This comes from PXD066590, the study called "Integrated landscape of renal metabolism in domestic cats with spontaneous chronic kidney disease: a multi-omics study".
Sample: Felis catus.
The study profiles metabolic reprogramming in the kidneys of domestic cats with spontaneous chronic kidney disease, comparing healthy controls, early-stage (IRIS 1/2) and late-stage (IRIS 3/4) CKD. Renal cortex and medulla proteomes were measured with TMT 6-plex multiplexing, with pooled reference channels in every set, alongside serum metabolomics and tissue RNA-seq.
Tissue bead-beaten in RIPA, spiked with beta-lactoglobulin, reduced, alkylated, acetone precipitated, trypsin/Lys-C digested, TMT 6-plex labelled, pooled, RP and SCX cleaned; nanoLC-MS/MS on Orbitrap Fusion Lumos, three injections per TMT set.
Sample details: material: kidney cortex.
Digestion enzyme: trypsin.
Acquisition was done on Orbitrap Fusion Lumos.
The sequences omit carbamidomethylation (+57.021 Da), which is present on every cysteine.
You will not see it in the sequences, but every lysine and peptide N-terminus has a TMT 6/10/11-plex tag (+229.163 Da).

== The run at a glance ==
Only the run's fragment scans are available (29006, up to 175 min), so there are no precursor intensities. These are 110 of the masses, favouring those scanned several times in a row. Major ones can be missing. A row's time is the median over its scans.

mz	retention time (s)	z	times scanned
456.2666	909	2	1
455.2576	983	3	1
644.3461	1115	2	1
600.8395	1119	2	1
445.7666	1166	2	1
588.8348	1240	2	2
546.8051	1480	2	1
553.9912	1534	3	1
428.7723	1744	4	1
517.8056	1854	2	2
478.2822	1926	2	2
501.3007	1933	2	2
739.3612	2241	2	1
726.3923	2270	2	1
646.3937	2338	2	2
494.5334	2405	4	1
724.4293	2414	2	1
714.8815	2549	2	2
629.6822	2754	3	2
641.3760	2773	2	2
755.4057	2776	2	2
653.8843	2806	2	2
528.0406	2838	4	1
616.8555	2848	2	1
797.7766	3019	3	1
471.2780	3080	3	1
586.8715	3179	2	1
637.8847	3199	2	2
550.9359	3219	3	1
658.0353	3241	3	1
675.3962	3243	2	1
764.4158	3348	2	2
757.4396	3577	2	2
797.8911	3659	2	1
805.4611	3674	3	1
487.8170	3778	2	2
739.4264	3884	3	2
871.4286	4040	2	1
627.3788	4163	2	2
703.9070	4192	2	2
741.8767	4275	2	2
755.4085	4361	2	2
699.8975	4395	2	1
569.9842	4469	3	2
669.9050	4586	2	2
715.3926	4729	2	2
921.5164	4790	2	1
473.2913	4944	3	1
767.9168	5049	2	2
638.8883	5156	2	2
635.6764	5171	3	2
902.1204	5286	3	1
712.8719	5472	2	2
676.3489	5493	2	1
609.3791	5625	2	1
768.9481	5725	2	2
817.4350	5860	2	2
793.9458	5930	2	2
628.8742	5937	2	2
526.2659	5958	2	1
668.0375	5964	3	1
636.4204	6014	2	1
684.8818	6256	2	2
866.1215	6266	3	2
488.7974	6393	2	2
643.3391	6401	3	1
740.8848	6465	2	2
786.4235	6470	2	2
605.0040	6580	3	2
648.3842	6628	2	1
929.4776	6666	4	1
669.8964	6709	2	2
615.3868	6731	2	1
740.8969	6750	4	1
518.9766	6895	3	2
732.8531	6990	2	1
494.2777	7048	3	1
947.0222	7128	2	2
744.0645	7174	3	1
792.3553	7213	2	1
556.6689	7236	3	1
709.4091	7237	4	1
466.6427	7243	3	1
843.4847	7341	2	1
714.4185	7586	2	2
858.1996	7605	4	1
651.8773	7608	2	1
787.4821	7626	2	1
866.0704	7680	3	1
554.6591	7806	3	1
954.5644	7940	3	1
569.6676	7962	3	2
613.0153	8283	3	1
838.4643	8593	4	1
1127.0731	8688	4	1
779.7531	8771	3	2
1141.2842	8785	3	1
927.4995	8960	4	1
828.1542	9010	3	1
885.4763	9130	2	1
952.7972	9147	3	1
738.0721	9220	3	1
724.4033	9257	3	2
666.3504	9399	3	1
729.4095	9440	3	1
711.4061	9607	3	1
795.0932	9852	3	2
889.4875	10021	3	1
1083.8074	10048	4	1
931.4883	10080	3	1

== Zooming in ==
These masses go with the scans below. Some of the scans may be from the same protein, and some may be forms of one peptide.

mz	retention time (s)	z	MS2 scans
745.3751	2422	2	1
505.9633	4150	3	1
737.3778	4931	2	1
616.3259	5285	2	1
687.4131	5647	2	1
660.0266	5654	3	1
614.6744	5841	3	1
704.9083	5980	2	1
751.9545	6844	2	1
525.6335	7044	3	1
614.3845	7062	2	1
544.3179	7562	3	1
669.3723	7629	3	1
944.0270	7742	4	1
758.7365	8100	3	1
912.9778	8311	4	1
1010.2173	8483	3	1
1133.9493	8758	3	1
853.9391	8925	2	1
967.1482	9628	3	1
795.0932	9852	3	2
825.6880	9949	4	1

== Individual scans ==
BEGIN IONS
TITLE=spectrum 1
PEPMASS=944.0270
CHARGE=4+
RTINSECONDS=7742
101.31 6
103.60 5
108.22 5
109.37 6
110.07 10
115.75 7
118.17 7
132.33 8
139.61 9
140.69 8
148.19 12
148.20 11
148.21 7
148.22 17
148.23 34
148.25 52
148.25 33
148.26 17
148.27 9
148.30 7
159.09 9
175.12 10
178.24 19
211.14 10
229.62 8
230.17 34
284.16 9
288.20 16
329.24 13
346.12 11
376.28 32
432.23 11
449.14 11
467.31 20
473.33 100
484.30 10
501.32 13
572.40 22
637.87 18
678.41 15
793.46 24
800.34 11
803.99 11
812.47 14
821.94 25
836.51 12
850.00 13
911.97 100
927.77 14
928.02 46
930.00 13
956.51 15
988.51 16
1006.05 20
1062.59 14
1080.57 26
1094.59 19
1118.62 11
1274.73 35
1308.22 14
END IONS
First choice: VATPVDWKDGDSVM[Oxidation]VLPTIPEDEAKK
Estimated probability: 90%
Could also be: none in contention
From: Peroxiredoxin-6 (PRDX6, A0ABI7WDJ7)
Assigned peaks:
159.09	imm(W)
230.17	intact tag
329.24	b1
376.28	y1
467.31	y4 2+
473.33	a3
501.32	b3
637.87	y7 2+
678.41	b8 2+
793.46	y10 2+
812.47	b6
821.94	b11 2+
850.00	y11 2+
928.02	p-CH4SO 4+
988.51	b14 2+
1094.59	b16 2+
1274.73	y7

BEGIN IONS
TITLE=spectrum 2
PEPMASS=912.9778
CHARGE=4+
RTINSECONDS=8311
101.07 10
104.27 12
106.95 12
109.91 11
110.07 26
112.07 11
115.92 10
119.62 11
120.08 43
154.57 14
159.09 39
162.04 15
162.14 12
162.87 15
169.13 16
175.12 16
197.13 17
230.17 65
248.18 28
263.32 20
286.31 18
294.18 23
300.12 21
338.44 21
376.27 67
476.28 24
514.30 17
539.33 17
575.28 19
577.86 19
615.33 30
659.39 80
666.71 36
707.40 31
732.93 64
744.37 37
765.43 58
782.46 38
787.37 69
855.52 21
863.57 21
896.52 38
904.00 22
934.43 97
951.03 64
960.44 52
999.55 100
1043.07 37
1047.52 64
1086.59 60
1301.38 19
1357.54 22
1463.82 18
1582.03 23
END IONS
First choice: SEEPDFITESISSPPISSGTVDKPVDLSTR
Estimated probability: 90%
Could also be: none in contention
From: RAN binding protein 2 (RANBP2, A0ABI7W1R7)
Assigned peaks:
120.08	imm(F)
175.12	y1
230.17	intact tag
476.28	y4
575.28	b3
666.71	y17 3+
787.37	b5
934.43	b6
951.03	y16 2+
999.55	y17 2+
1043.07	y18 2+
1047.52	b7
1086.59	y19 2+

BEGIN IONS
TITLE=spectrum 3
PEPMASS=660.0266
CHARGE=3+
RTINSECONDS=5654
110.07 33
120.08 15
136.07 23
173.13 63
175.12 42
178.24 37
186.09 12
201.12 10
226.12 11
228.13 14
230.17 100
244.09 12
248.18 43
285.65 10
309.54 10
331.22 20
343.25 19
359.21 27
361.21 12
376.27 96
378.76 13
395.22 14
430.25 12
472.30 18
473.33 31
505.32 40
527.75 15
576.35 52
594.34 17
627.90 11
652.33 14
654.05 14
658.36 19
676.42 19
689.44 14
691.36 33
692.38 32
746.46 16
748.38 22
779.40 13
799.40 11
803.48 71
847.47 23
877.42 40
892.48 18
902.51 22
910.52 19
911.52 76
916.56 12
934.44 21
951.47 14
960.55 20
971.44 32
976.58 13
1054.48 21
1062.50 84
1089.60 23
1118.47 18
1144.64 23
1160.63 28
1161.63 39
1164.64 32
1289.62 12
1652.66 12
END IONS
First choice: FQGEGEGQIGGLAEK
Estimated probability: 99%
Could also be: none in contention
From: IF rod domain-containing protein (NES, A0ABI7WPZ5)
Assigned peaks:
120.08	imm(F)
228.13	int(IGG)
230.17	intact tag
244.09	int(GEG)
376.27	y1
505.32	y2
576.35	y3
689.44	y4
691.36	b4
746.46	y5
748.38	b5
803.48	y6
877.42	b6
916.56	y7
934.44	b7
1062.50	b8
1289.62	b11
Probably co-isolated: EIYGPILER, 2+, precursor 659.88. Ions: y1 175.12, b2 472.30, b4 692.38, y7 847.47, b6 902.51, y8 960.55, b8 1144.64

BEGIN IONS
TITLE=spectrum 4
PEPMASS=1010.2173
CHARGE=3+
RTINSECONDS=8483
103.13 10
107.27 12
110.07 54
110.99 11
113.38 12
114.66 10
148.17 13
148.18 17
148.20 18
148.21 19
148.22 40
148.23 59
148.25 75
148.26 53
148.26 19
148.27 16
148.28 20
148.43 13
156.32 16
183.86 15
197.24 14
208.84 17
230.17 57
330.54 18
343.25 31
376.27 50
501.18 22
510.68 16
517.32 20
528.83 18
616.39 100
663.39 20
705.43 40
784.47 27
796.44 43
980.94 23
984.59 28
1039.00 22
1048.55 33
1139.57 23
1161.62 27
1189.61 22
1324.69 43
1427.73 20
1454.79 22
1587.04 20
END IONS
First choice: ISSVPAISNNLEHLYLNNN[Deamidated]SIEK
Estimated probability: 70%
Could also be: ISSVPAISNNLEHLYLNN[Deamidated]NSIEK (prob. 15%); ISSVPAISNNLEHLYLN[Deamidated]NNSIEK (prob. 15%)
The doubt is over which residue is modified.
From: LRRNT domain-containing protein (PRELP, A0ABI7XYS0)
Assigned peaks for the first candidate:
110.07	imm(H)
230.17	intact tag
343.25	b1
376.27	y1
517.32	b3
616.39	b4
705.43	y4
784.47	b6
796.44	b13 2+
984.59	b8
1048.55	y7
1161.62	y8
1324.69	y9
1454.79	b12

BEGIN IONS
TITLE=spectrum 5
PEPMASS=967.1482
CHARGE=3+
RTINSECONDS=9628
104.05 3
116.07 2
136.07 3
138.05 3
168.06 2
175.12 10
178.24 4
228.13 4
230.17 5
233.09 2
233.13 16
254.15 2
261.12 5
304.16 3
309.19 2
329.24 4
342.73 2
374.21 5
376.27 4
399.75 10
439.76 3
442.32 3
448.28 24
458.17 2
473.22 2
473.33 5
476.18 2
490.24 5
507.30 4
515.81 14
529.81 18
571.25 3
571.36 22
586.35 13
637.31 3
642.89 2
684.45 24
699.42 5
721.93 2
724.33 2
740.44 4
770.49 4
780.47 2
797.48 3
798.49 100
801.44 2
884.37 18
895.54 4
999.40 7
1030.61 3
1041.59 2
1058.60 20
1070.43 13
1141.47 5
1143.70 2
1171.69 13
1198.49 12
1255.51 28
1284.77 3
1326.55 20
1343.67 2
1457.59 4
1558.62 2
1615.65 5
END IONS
First choice: VIEINPYLLGTMAGGAADCSFWER
Estimated probability: 99%
Could also be: none in contention
From: Proteasome subunit beta (PSMB5, A0ABI7XV33)
Assigned peaks:
104.05	imm(M)
136.07	imm(Y)
175.12	y1
228.13	int(IN)
230.17	intact tag
233.09	int(TM)
233.13	int(PY-CO)
261.12	int(PY)
304.16	y2
329.24	b1
374.21	int(PYL)
442.32	b2
473.22	y3-NH3
490.24	y3
571.36	b3
637.31	y4
684.45	b4
724.33	y5
770.49	a5
780.47	b5-H2O
798.49	b5
884.37	y6
895.54	b6
999.40	y7
1030.61	a7
1058.60	b7
1070.43	y8
1141.47	y9
1143.70	a8
1171.69	b8
1198.49	y10
1255.51	y11
1284.77	b9
1326.55	y12
1457.59	y13
1558.62	y14
1615.65	y15

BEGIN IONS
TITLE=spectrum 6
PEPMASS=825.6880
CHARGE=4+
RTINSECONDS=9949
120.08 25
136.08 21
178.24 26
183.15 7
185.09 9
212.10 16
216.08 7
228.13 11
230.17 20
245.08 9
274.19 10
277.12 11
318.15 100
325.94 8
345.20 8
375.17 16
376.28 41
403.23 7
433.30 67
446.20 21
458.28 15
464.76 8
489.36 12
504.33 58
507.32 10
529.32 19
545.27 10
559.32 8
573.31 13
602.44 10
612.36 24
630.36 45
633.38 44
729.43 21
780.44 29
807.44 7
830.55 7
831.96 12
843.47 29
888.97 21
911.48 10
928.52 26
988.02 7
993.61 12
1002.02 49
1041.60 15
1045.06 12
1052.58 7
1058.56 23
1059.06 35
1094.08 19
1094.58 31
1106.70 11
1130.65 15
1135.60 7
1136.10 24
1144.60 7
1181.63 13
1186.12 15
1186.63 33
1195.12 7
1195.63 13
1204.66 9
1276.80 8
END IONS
First choice: IDDLLELYMGIRDPELATTMFEAGK
Estimated probability: 99%
Could also be: none in contention
From: PDZ domain-containing protein (GIPC2, A0ABI7XIZ9)
Assigned peaks:
120.08	imm(F)
136.08	imm(Y)
230.17	intact tag
277.12	int(FE)
376.28	y1
433.30	y2
458.28	b2
504.33	y3
573.31	b3
633.38	y4
780.44	y5
888.97	b13 2+
911.48	y6
928.52	b6
1002.02	b15 2+
1041.60	b7
1058.56	b16 2+
1059.06	b16 2+ 13C
1094.08	b17 2+
1094.58	b17 2+ 13C
1135.60	b18-H2O 2+
1136.10	b18-NH3 2+
1144.60	b18 2+
1186.12	b19-H2O 2+
1186.63	b19-H2O 2+ 13C
1195.12	b19 2+
1195.63	b19 2+ 13C
1204.66	b8

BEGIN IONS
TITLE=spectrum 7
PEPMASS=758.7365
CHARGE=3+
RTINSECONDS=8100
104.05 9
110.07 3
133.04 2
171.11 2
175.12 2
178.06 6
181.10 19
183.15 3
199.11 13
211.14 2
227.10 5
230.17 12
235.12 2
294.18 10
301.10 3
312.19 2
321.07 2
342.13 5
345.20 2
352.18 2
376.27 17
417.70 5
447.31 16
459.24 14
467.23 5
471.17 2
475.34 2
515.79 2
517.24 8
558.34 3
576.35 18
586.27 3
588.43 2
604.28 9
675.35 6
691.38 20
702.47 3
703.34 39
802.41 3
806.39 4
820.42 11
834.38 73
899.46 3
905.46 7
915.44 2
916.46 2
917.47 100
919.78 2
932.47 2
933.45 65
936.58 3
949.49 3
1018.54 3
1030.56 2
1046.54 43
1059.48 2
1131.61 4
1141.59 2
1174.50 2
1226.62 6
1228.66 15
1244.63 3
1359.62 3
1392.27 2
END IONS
First choice: DGDSVMVLPTIPEDEAK
Estimated probability: 99%
Could also be: none in contention
From: Peroxiredoxin-6 (PRDX6, A0ABI7WDJ7)
Assigned peaks:
104.05	imm(M)
171.11	int(PT-CO)
181.10	int(PT-H2O)
183.15	int(LP-CO)
199.11	int(PT)
211.14	int(LP)
227.10	int(PE)
230.17	intact tag
294.18	int(LPT-H2O)
312.19	int(LPT)
342.13	int(PED)
345.20	b1
376.27	y1
447.31	y2
459.24	y6 2+
471.17	int(PEDE)
515.79	y7 2+
517.24	b3
558.34	y3-H2O
576.35	y3
586.27	b4-H2O
604.28	b4
675.35	a5
691.38	y4
703.34	b5
802.41	y5-H2O
806.39	a6
820.42	y5
834.38	b6
899.46	y6-H2O
905.46	a7
915.44	b7-H2O
917.47	y6
933.45	b7
1018.54	a8
1030.56	y7
1046.54	b8
1131.61	y8
1226.62	b10-H2O
1228.66	y9
1244.63	b10

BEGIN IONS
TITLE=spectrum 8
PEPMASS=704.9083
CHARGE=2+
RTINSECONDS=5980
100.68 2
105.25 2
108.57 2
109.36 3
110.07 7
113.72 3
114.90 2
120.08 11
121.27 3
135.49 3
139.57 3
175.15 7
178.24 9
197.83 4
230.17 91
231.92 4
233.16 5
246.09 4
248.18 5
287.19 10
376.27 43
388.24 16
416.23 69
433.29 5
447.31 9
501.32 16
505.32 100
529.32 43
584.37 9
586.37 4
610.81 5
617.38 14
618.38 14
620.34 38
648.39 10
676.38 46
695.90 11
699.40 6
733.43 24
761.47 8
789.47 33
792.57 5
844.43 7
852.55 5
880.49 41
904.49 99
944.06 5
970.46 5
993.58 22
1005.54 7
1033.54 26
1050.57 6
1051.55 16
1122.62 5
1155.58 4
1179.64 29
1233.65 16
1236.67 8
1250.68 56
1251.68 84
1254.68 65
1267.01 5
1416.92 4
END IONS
First choice: GEIFLDEK
Estimated probability: 99%
Could also be: none in contention
From: Peroxiredoxin-like 2A (PRXL2A, A0ABI7Z931)
Assigned peaks:
120.08	imm(F)
230.17	intact tag
287.19	b1
376.27	y1
388.24	a2
416.23	b2
501.32	a3
505.32	y2
529.32	b3
620.34	y3
648.39	a4
676.38	b4
695.90	p-H2O 2+
733.43	y4
761.47	a5
789.47	b5
880.49	y5
904.49	b6
993.58	y6
1005.54	a7
1033.54	b7
1122.62	y7

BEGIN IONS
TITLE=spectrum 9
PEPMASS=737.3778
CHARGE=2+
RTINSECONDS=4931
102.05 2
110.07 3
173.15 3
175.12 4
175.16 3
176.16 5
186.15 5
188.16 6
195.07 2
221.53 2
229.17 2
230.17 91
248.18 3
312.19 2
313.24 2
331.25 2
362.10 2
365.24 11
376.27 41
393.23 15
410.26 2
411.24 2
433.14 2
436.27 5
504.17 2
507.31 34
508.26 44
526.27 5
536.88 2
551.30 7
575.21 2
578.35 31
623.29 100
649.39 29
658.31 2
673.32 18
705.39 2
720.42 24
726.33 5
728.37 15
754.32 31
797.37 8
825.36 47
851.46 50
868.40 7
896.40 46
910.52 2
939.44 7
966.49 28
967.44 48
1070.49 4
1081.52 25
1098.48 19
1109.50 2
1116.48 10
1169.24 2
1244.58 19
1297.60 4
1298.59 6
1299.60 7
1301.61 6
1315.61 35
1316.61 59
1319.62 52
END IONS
First choice: YDDMAAAMK
Estimated probability: 99%
Could also be: none in contention
From: 14-3-3 domain-containing protein (YWHAB, A0ABI7YDN1)
Assigned peaks:
230.17	intact tag
362.10	int(DDM)
365.24	a1
376.27	y1
393.23	b1
433.14	int(DDMA)
507.31	y2
508.26	b2
578.35	y3
623.29	b3
649.39	y4
720.42	y5
726.33	a4
728.37	p-H2O 2+
754.32	b4
797.37	a5
825.36	b5
851.46	y6
868.40	a6
896.40	b6
939.44	a7
966.49	y7
967.44	b7
1070.49	a8
1081.52	y8
1098.48	b8

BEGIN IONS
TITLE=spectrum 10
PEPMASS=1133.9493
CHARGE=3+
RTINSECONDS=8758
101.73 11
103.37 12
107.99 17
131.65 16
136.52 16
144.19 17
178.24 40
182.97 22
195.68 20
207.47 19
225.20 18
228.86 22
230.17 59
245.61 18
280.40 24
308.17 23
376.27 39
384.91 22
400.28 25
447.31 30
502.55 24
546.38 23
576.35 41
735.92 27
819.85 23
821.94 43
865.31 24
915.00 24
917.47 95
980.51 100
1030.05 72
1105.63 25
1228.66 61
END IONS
Relative to scan 7, the neutral mass is about 1125.64 Da heavier. Shared peaks include that scan's y1, y2, y3, y6 and y9.
First choice: VATPVDWKDGDSVMVLPTIPEDEAK
Estimated probability: 90%
Could also be: none in contention
From: Peroxiredoxin-6 (PRDX6, A0ABI7WDJ7)
Assigned peaks:
230.17	intact tag
376.27	y1
400.28	b2
447.31	y2
576.35	y3
735.92	b9 2+
821.94	b11 2+
915.00	b13 2+
917.47	y6
980.51	b14 2+
1030.05	b15 2+
1228.66	y9

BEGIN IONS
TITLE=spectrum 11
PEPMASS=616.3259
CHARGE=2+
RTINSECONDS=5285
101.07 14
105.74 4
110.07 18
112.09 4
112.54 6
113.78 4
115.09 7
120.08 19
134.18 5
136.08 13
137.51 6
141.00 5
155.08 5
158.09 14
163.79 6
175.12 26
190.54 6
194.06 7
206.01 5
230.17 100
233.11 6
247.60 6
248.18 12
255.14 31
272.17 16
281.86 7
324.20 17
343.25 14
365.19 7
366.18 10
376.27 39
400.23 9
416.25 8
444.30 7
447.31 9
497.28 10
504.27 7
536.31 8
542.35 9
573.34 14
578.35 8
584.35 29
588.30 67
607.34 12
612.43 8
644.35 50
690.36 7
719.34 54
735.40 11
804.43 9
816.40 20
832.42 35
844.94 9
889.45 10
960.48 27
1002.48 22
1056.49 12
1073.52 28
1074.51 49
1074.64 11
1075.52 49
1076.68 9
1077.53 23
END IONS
First choice: WGDMIQPR
Estimated probability: 99%
Could also be: none in contention
From: Androgen dependent TFPI regulating protein (ADTRP, A0ABI7XFP9)
Assigned peaks:
101.07	imm(Q)
112.09	imm(R-NH3)
158.09	y1-NH3
175.12	y1
230.17	intact tag
255.14	y2-NH3
272.17	y2
400.23	y3
416.25	b1
588.30	b3
644.35	y5
719.34	b4
804.43	a5
816.40	y7
832.42	b5
960.48	b6

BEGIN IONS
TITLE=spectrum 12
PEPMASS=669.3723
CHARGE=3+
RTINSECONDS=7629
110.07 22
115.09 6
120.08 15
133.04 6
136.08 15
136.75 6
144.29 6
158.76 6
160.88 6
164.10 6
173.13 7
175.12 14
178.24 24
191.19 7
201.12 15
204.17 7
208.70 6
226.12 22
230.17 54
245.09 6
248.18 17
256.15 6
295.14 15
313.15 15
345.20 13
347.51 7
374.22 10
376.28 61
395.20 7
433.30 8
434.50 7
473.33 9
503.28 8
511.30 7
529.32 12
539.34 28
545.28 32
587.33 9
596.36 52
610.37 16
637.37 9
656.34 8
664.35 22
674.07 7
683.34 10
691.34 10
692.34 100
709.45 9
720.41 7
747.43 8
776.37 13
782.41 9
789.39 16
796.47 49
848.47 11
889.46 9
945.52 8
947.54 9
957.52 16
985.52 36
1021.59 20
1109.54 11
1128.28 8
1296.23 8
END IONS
First choice: DEAFPPVPQSLGYK
Estimated probability: 99%
Could also be: none in contention
From: Calpain-1 catalytic subunit (IARS1, A0ABI7ZY33)
Assigned peaks:
120.08	imm(F)
136.08	imm(Y)
173.13	int(SL-CO)
201.12	int(SL)
226.12	int(PQ)
230.17	intact tag
295.14	int(PQS-H2O)
313.15	int(PQS)
345.20	b1
376.28	y1
511.30	y7 2+
539.34	y2
545.28	b3
596.36	y3
664.35	a4
692.34	b4
709.45	y4
789.39	b5
796.47	y5
957.52	a7
985.52	b7
1021.59	y7

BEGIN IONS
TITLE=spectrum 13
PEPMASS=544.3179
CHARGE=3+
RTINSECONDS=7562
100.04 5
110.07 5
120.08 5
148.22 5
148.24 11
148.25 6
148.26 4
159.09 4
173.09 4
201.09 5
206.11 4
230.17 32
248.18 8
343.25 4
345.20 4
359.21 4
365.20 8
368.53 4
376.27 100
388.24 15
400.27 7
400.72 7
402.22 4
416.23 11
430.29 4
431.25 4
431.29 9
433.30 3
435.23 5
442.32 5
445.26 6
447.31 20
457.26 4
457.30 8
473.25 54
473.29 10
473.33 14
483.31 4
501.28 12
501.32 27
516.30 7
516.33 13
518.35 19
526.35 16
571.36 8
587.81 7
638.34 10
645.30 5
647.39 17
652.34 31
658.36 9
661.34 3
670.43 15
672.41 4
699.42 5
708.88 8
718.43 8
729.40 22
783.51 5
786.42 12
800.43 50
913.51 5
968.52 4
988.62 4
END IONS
First choice: EADLAALAEAAK
Estimated probability: 99%
Could also be: none in contention
From: Large ribosomal subunit protein uL11m (MRPL11, A0ABI8AS11)
Assigned peaks:
230.17	intact tag
359.21	b1
376.27	y1
430.29	y2-NH3
447.31	y2
501.32	y3-NH3
518.35	y3
647.39	y4
658.36	b4
718.43	y5
729.40	b5
800.43	b6
913.51	b7

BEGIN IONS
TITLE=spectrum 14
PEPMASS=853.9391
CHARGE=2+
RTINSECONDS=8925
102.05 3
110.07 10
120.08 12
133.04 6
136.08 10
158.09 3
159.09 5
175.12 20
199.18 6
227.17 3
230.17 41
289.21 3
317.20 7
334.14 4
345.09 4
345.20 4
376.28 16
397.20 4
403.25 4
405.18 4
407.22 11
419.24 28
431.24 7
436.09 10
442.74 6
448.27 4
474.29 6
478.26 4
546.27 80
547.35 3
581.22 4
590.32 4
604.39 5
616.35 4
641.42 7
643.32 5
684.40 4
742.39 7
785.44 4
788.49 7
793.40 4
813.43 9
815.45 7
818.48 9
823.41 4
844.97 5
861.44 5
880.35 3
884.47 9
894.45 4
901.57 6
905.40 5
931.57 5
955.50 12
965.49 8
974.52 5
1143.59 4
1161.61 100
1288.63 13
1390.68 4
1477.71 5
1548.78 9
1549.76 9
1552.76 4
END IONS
First choice: SNDPVAAAFADMLR
Estimated probability: 99%
Could also be: none in contention
From: Tropomodulin 3 (TMOD3, A0ABI7ZNA3)
Assigned peaks:
120.08	imm(F)
158.09	y1-NH3
175.12	y1
230.17	intact tag
289.21	a1
317.20	b1
334.14	int(FAD)
403.25	a2
405.18	int(AFAD)
419.24	y3
431.24	b2
546.27	b3
643.32	b4
742.39	b5
785.44	a6
813.43	b6
823.41	y7
884.47	b7
894.45	y8
955.50	b8
965.49	y9
1143.59	y11-H2O
1161.61	y11
1288.63	b11
1390.68	y13

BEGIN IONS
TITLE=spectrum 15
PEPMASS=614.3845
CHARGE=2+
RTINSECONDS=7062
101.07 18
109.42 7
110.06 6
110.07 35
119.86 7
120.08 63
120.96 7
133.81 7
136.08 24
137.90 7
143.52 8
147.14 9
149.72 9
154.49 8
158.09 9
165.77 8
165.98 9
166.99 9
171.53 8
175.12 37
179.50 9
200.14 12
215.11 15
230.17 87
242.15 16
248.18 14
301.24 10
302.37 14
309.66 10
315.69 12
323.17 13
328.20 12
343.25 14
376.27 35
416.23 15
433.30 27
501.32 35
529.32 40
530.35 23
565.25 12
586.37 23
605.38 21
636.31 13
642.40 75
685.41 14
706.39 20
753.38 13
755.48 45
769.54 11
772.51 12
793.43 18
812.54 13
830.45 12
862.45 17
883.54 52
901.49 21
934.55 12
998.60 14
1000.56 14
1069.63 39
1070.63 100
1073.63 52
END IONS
First choice: GELLLQLGR
Estimated probability: 98%
Could also be: none in contention
From: N-alpha-acetyltransferase 15, NatA auxiliary subunit (NAA15, A0ABI7VRR0)
Assigned peaks:
101.07	imm(Q)
158.09	y1-NH3
175.12	y1
215.11	y2-NH3
230.17	intact tag
328.20	y3-NH3
416.23	b2
501.32	a3
529.32	b3
586.37	y5
605.38	p-H2O 2+
642.40	b4
755.48	b5
812.54	y7
883.54	b6

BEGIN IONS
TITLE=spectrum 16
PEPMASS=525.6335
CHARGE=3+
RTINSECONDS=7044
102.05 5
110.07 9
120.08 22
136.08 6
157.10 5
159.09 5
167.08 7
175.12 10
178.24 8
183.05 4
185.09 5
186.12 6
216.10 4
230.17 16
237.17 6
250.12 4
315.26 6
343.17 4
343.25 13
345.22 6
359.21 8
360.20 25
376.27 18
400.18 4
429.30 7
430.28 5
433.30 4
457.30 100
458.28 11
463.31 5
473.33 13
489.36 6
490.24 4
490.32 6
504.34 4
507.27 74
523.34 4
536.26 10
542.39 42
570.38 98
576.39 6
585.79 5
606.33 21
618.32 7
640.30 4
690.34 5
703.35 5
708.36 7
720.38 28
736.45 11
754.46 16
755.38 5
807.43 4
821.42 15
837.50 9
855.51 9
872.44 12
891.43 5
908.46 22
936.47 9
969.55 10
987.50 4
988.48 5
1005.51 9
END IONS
First choice: LNIPSTNVFANR
Estimated probability: 99%
Could also be: none in contention
From: Phosphoserine phosphatase (PSPH, A0ABI7XMX9)
Assigned peaks:
120.08	imm(F)
157.10	int(PS-CO)
167.08	int(PS-H2O)
175.12	y1
185.09	int(PS)
216.10	int(TN)
230.17	intact tag
315.26	a1
343.17	y3-NH3
343.25	b1
360.20	y3
400.18	int(PSTN)
429.30	a2
457.30	b2
490.24	y4-NH3
507.27	y4
542.39	a3
570.38	b3
606.33	y5
703.35	y6-NH3
720.38	y6
736.45	b5-H2O
754.46	b5
821.42	y7
837.50	b6-H2O
855.51	b6
891.43	y8-NH3
908.46	y8
969.55	b7
987.50	y9-H2O
988.48	y9-NH3
1005.51	y9

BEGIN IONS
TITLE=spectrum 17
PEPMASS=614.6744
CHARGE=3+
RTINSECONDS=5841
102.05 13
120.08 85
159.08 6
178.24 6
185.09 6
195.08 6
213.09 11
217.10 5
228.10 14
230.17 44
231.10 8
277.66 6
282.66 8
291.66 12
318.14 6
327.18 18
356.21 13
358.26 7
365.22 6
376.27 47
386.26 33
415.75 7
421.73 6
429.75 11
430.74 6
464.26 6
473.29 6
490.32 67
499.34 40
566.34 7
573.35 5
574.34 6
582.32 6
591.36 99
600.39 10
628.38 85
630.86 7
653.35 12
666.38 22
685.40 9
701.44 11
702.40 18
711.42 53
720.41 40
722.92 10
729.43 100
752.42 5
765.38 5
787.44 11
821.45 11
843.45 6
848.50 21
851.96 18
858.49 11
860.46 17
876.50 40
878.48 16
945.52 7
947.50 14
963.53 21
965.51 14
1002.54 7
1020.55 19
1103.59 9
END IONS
First choice: none found

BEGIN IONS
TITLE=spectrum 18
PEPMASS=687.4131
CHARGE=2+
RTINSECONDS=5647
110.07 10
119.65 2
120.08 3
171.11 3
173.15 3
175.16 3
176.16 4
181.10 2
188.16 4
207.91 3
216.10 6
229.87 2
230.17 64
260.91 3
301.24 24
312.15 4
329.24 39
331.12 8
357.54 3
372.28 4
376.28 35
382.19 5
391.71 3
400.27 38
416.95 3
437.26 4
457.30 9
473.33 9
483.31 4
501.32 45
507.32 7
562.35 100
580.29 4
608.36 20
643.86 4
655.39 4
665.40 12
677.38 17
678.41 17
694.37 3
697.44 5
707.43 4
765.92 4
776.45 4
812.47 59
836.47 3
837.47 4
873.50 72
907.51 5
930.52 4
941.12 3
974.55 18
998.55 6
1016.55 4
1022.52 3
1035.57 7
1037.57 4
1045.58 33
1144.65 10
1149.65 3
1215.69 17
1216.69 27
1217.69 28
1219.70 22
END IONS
Against scan 1, this peptide measures about 2399.27 Da lighter. Recurring here: that scan's b1, b3, b6 and y1.
First choice: VATPVDWK
Estimated probability: 99%
Could also be: none in contention
From: Peroxiredoxin-6 (PRDX6, A0ABI7WDJ7)
Assigned peaks:
230.17	intact tag
301.24	a1
312.15	int(PVD)
329.24	b1
372.28	a2
376.28	y1
400.27	b2
437.26	y5 2+
473.33	a3
483.31	b3-H2O
501.32	b3
562.35	y2
677.38	y3
678.41	p-H2O 2+
697.44	b5
776.45	y4
812.47	b6
873.50	y5
974.55	y6
998.55	b7
1045.58	y7

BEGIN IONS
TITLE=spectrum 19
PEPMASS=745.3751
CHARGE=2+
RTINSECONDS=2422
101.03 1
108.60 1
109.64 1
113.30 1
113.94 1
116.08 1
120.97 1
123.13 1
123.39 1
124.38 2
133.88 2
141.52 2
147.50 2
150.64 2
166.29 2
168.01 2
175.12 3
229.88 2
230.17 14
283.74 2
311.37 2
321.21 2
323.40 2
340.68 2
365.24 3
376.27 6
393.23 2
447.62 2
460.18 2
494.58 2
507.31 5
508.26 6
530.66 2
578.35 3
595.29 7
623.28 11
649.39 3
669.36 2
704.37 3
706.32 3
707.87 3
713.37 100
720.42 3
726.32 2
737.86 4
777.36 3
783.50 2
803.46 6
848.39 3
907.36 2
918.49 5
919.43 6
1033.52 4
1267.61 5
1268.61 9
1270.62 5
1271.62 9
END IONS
Against scan 9, the neutral mass is about 15.99 Da heavier. Recurring here: scan 9's b1, b2, b3, y1, y2, y3, y4 and y5.
First choice: YDDM[Oxidation]AAAMK
Estimated probability: 99%
Could also be: none in contention
From: 14-3-3 domain-containing protein (YWHAB, A0ABI7YDN1)
Assigned peaks:
230.17	intact tag
365.24	a1
376.27	y1
393.23	b1
507.31	y2
508.26	b2
578.35	y3
595.29	a3
623.28	b3
649.39	y4
706.32	b4-CH4SO
713.37	p-CH4SO 2+
720.42	y5
777.36	b5-CH4SO
803.46	y6-CH4SO
848.39	b6-CH4SO
918.49	y7-CH4SO
919.43	b7-CH4SO
1033.52	y8-CH4SO

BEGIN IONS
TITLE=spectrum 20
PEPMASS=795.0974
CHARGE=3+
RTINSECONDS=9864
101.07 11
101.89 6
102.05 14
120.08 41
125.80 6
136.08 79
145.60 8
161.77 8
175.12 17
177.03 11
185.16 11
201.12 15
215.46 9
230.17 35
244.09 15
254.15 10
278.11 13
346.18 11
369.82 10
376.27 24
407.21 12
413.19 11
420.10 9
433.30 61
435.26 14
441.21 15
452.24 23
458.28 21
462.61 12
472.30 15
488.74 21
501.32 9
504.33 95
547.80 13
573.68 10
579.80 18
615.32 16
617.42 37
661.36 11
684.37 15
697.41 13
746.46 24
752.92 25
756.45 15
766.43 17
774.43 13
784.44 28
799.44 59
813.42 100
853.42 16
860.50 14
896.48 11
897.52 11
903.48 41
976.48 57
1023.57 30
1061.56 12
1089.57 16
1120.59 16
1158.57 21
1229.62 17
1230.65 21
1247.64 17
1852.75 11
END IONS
First choice: DLPEEYLSAIYNEIAGK
Estimated probability: 99%
Could also be: none in contention
From: ADP ribosylation factor guanine nucleotide exchange factor 1 (ARFGEF1, A0ABI7WET4)
Assigned peaks:
102.05	imm(E)
136.08	imm(Y)
201.12	int(LS)
230.17	intact tag
244.09	int(NE)
278.11	int(YN)
376.27	y1
433.30	y2
458.28	b2
504.33	y3
617.42	y4
684.37	b4
746.46	y5
813.42	b5
860.50	y6
976.48	b6
1023.57	y7
1089.57	b7
1229.62	b9-H2O
1247.64	b9
Probably co-isolated: AAPLDSIQSLAAYYIECIR, 3+, precursor 795.09. Ions: y1 175.12, b5 697.41, b6 784.44, y6 853.42, b7 897.52

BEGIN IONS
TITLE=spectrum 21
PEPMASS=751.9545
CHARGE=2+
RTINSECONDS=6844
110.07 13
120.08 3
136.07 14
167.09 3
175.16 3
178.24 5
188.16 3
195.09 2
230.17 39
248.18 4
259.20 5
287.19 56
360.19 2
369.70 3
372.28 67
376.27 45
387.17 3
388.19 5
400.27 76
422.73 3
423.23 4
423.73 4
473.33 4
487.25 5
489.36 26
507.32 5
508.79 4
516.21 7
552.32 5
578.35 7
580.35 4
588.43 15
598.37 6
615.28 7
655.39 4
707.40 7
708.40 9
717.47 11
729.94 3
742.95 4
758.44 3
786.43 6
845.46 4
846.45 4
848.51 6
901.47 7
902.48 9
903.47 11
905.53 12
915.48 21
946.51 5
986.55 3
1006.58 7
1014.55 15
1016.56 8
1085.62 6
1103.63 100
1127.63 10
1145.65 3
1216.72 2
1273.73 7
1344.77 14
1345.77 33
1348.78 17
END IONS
First choice: GIPTGMEVLK
Estimated probability: 99%
Could also be: none in contention
From: Sulfotransferase (LOC101088902, A0ABI7ZWZ8)
Assigned peaks:
230.17	intact tag
259.20	a1
287.19	b1
372.28	a2
376.27	y1
387.17	int(PTGM)
400.27	b2
489.36	y2
516.21	int(PTGME)
552.32	y8 2+
588.43	y3
598.37	b4
615.28	int(PTGMEV)
655.39	b5
717.47	y4
742.95	p-H2O 2+
758.44	a6
786.43	b6
848.51	y5
905.53	y6
915.48	b7
986.55	a8
1006.58	y7
1014.55	b8
1085.62	y8-H2O
1103.63	y8
1127.63	b9
1216.72	y9

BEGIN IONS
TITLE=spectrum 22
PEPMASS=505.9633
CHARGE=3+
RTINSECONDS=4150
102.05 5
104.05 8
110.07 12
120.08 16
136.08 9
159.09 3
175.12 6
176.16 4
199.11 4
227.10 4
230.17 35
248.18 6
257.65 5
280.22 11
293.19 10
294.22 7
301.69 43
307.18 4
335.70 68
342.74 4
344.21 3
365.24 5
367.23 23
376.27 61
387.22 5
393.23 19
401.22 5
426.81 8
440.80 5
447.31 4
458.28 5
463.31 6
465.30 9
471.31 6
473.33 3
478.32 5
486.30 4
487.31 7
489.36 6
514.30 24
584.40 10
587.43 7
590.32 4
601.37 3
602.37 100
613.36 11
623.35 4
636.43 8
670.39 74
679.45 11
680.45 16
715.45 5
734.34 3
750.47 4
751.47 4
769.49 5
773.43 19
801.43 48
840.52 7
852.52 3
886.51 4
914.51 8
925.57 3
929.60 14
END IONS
First choice: HFVGMLPEK
Estimated probability: 99%
Could also be: none in contention
From: ADF-H domain-containing protein (DSTN, A0ABI7VVZ3)
Assigned peaks:
102.05	imm(E)
104.05	imm(M)
110.07	imm(H)
120.08	imm(F)
199.11	int(PE-CO)
227.10	int(PE)
230.17	intact tag
257.65	b2 2+
301.69	y3 2+
307.18	b3 2+
335.70	b4 2+
367.23	b1
376.27	y1
401.22	b5 2+
486.30	a2
487.31	y2-H2O
514.30	b2
602.37	y3
613.36	b3
670.39	b4
715.45	y4
773.43	a5
801.43	b5
886.51	a6
914.51	b6

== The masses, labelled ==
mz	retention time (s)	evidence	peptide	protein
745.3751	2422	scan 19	YDDM[Oxidation]AAAMK	YWHAB
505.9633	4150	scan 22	HFVGMLPEK	DSTN
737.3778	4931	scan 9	YDDMAAAMK	YWHAB
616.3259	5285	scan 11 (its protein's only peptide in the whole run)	WGDMIQPR	ADTRP (rests on one peptide)
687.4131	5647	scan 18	VATPVDWK	PRDX6
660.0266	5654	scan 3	FQGEGEGQIGGLAEK	NES
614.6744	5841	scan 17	unknown	-
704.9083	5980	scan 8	GEIFLDEK	PRXL2A
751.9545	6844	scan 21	GIPTGMEVLK	Sulfotransferase (A0ABI7ZWZ8)
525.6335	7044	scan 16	LNIPSTNVFANR	PSPH
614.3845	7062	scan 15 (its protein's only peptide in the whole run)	GELLLQLGR	NAA15 (rests on one peptide)
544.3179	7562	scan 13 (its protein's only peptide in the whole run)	EADLAALAEAAK	MRPL11 (rests on one peptide)
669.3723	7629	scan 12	DEAFPPVPQSLGYK	IARS1
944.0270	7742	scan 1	VATPVDWKDGDSVM[Oxidation]VLPTIPEDEAKK	PRDX6
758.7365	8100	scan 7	DGDSVMVLPTIPEDEAK	PRDX6
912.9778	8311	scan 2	SEEPDFITESISSPPISSGTVDKPVDLSTR	RANBP2
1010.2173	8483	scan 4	ISSVPAISNNLEHLYLNNN[Deamidated]SIEK (site uncertain)	PRELP
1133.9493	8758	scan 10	VATPVDWKDGDSVMVLPTIPEDEAK	PRDX6
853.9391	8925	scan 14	SNDPVAAAFADMLR	TMOD3
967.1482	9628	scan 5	VIEINPYLLGTMAGGAADCSFWER	PSMB5
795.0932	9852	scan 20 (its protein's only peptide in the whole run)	DLPEEYLSAIYNEIAGK	ARFGEF1 (rests on one peptide)
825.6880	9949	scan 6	IDDLLELYMGIRDPELATTMFEAGK	GIPC2

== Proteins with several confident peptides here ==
- Scans 1, 7, 10 and 18: 4 peptides of Peroxiredoxin-6 (PRDX6, A0ABI7WDJ7). These scans cover residues 175-200 of its 224 residues.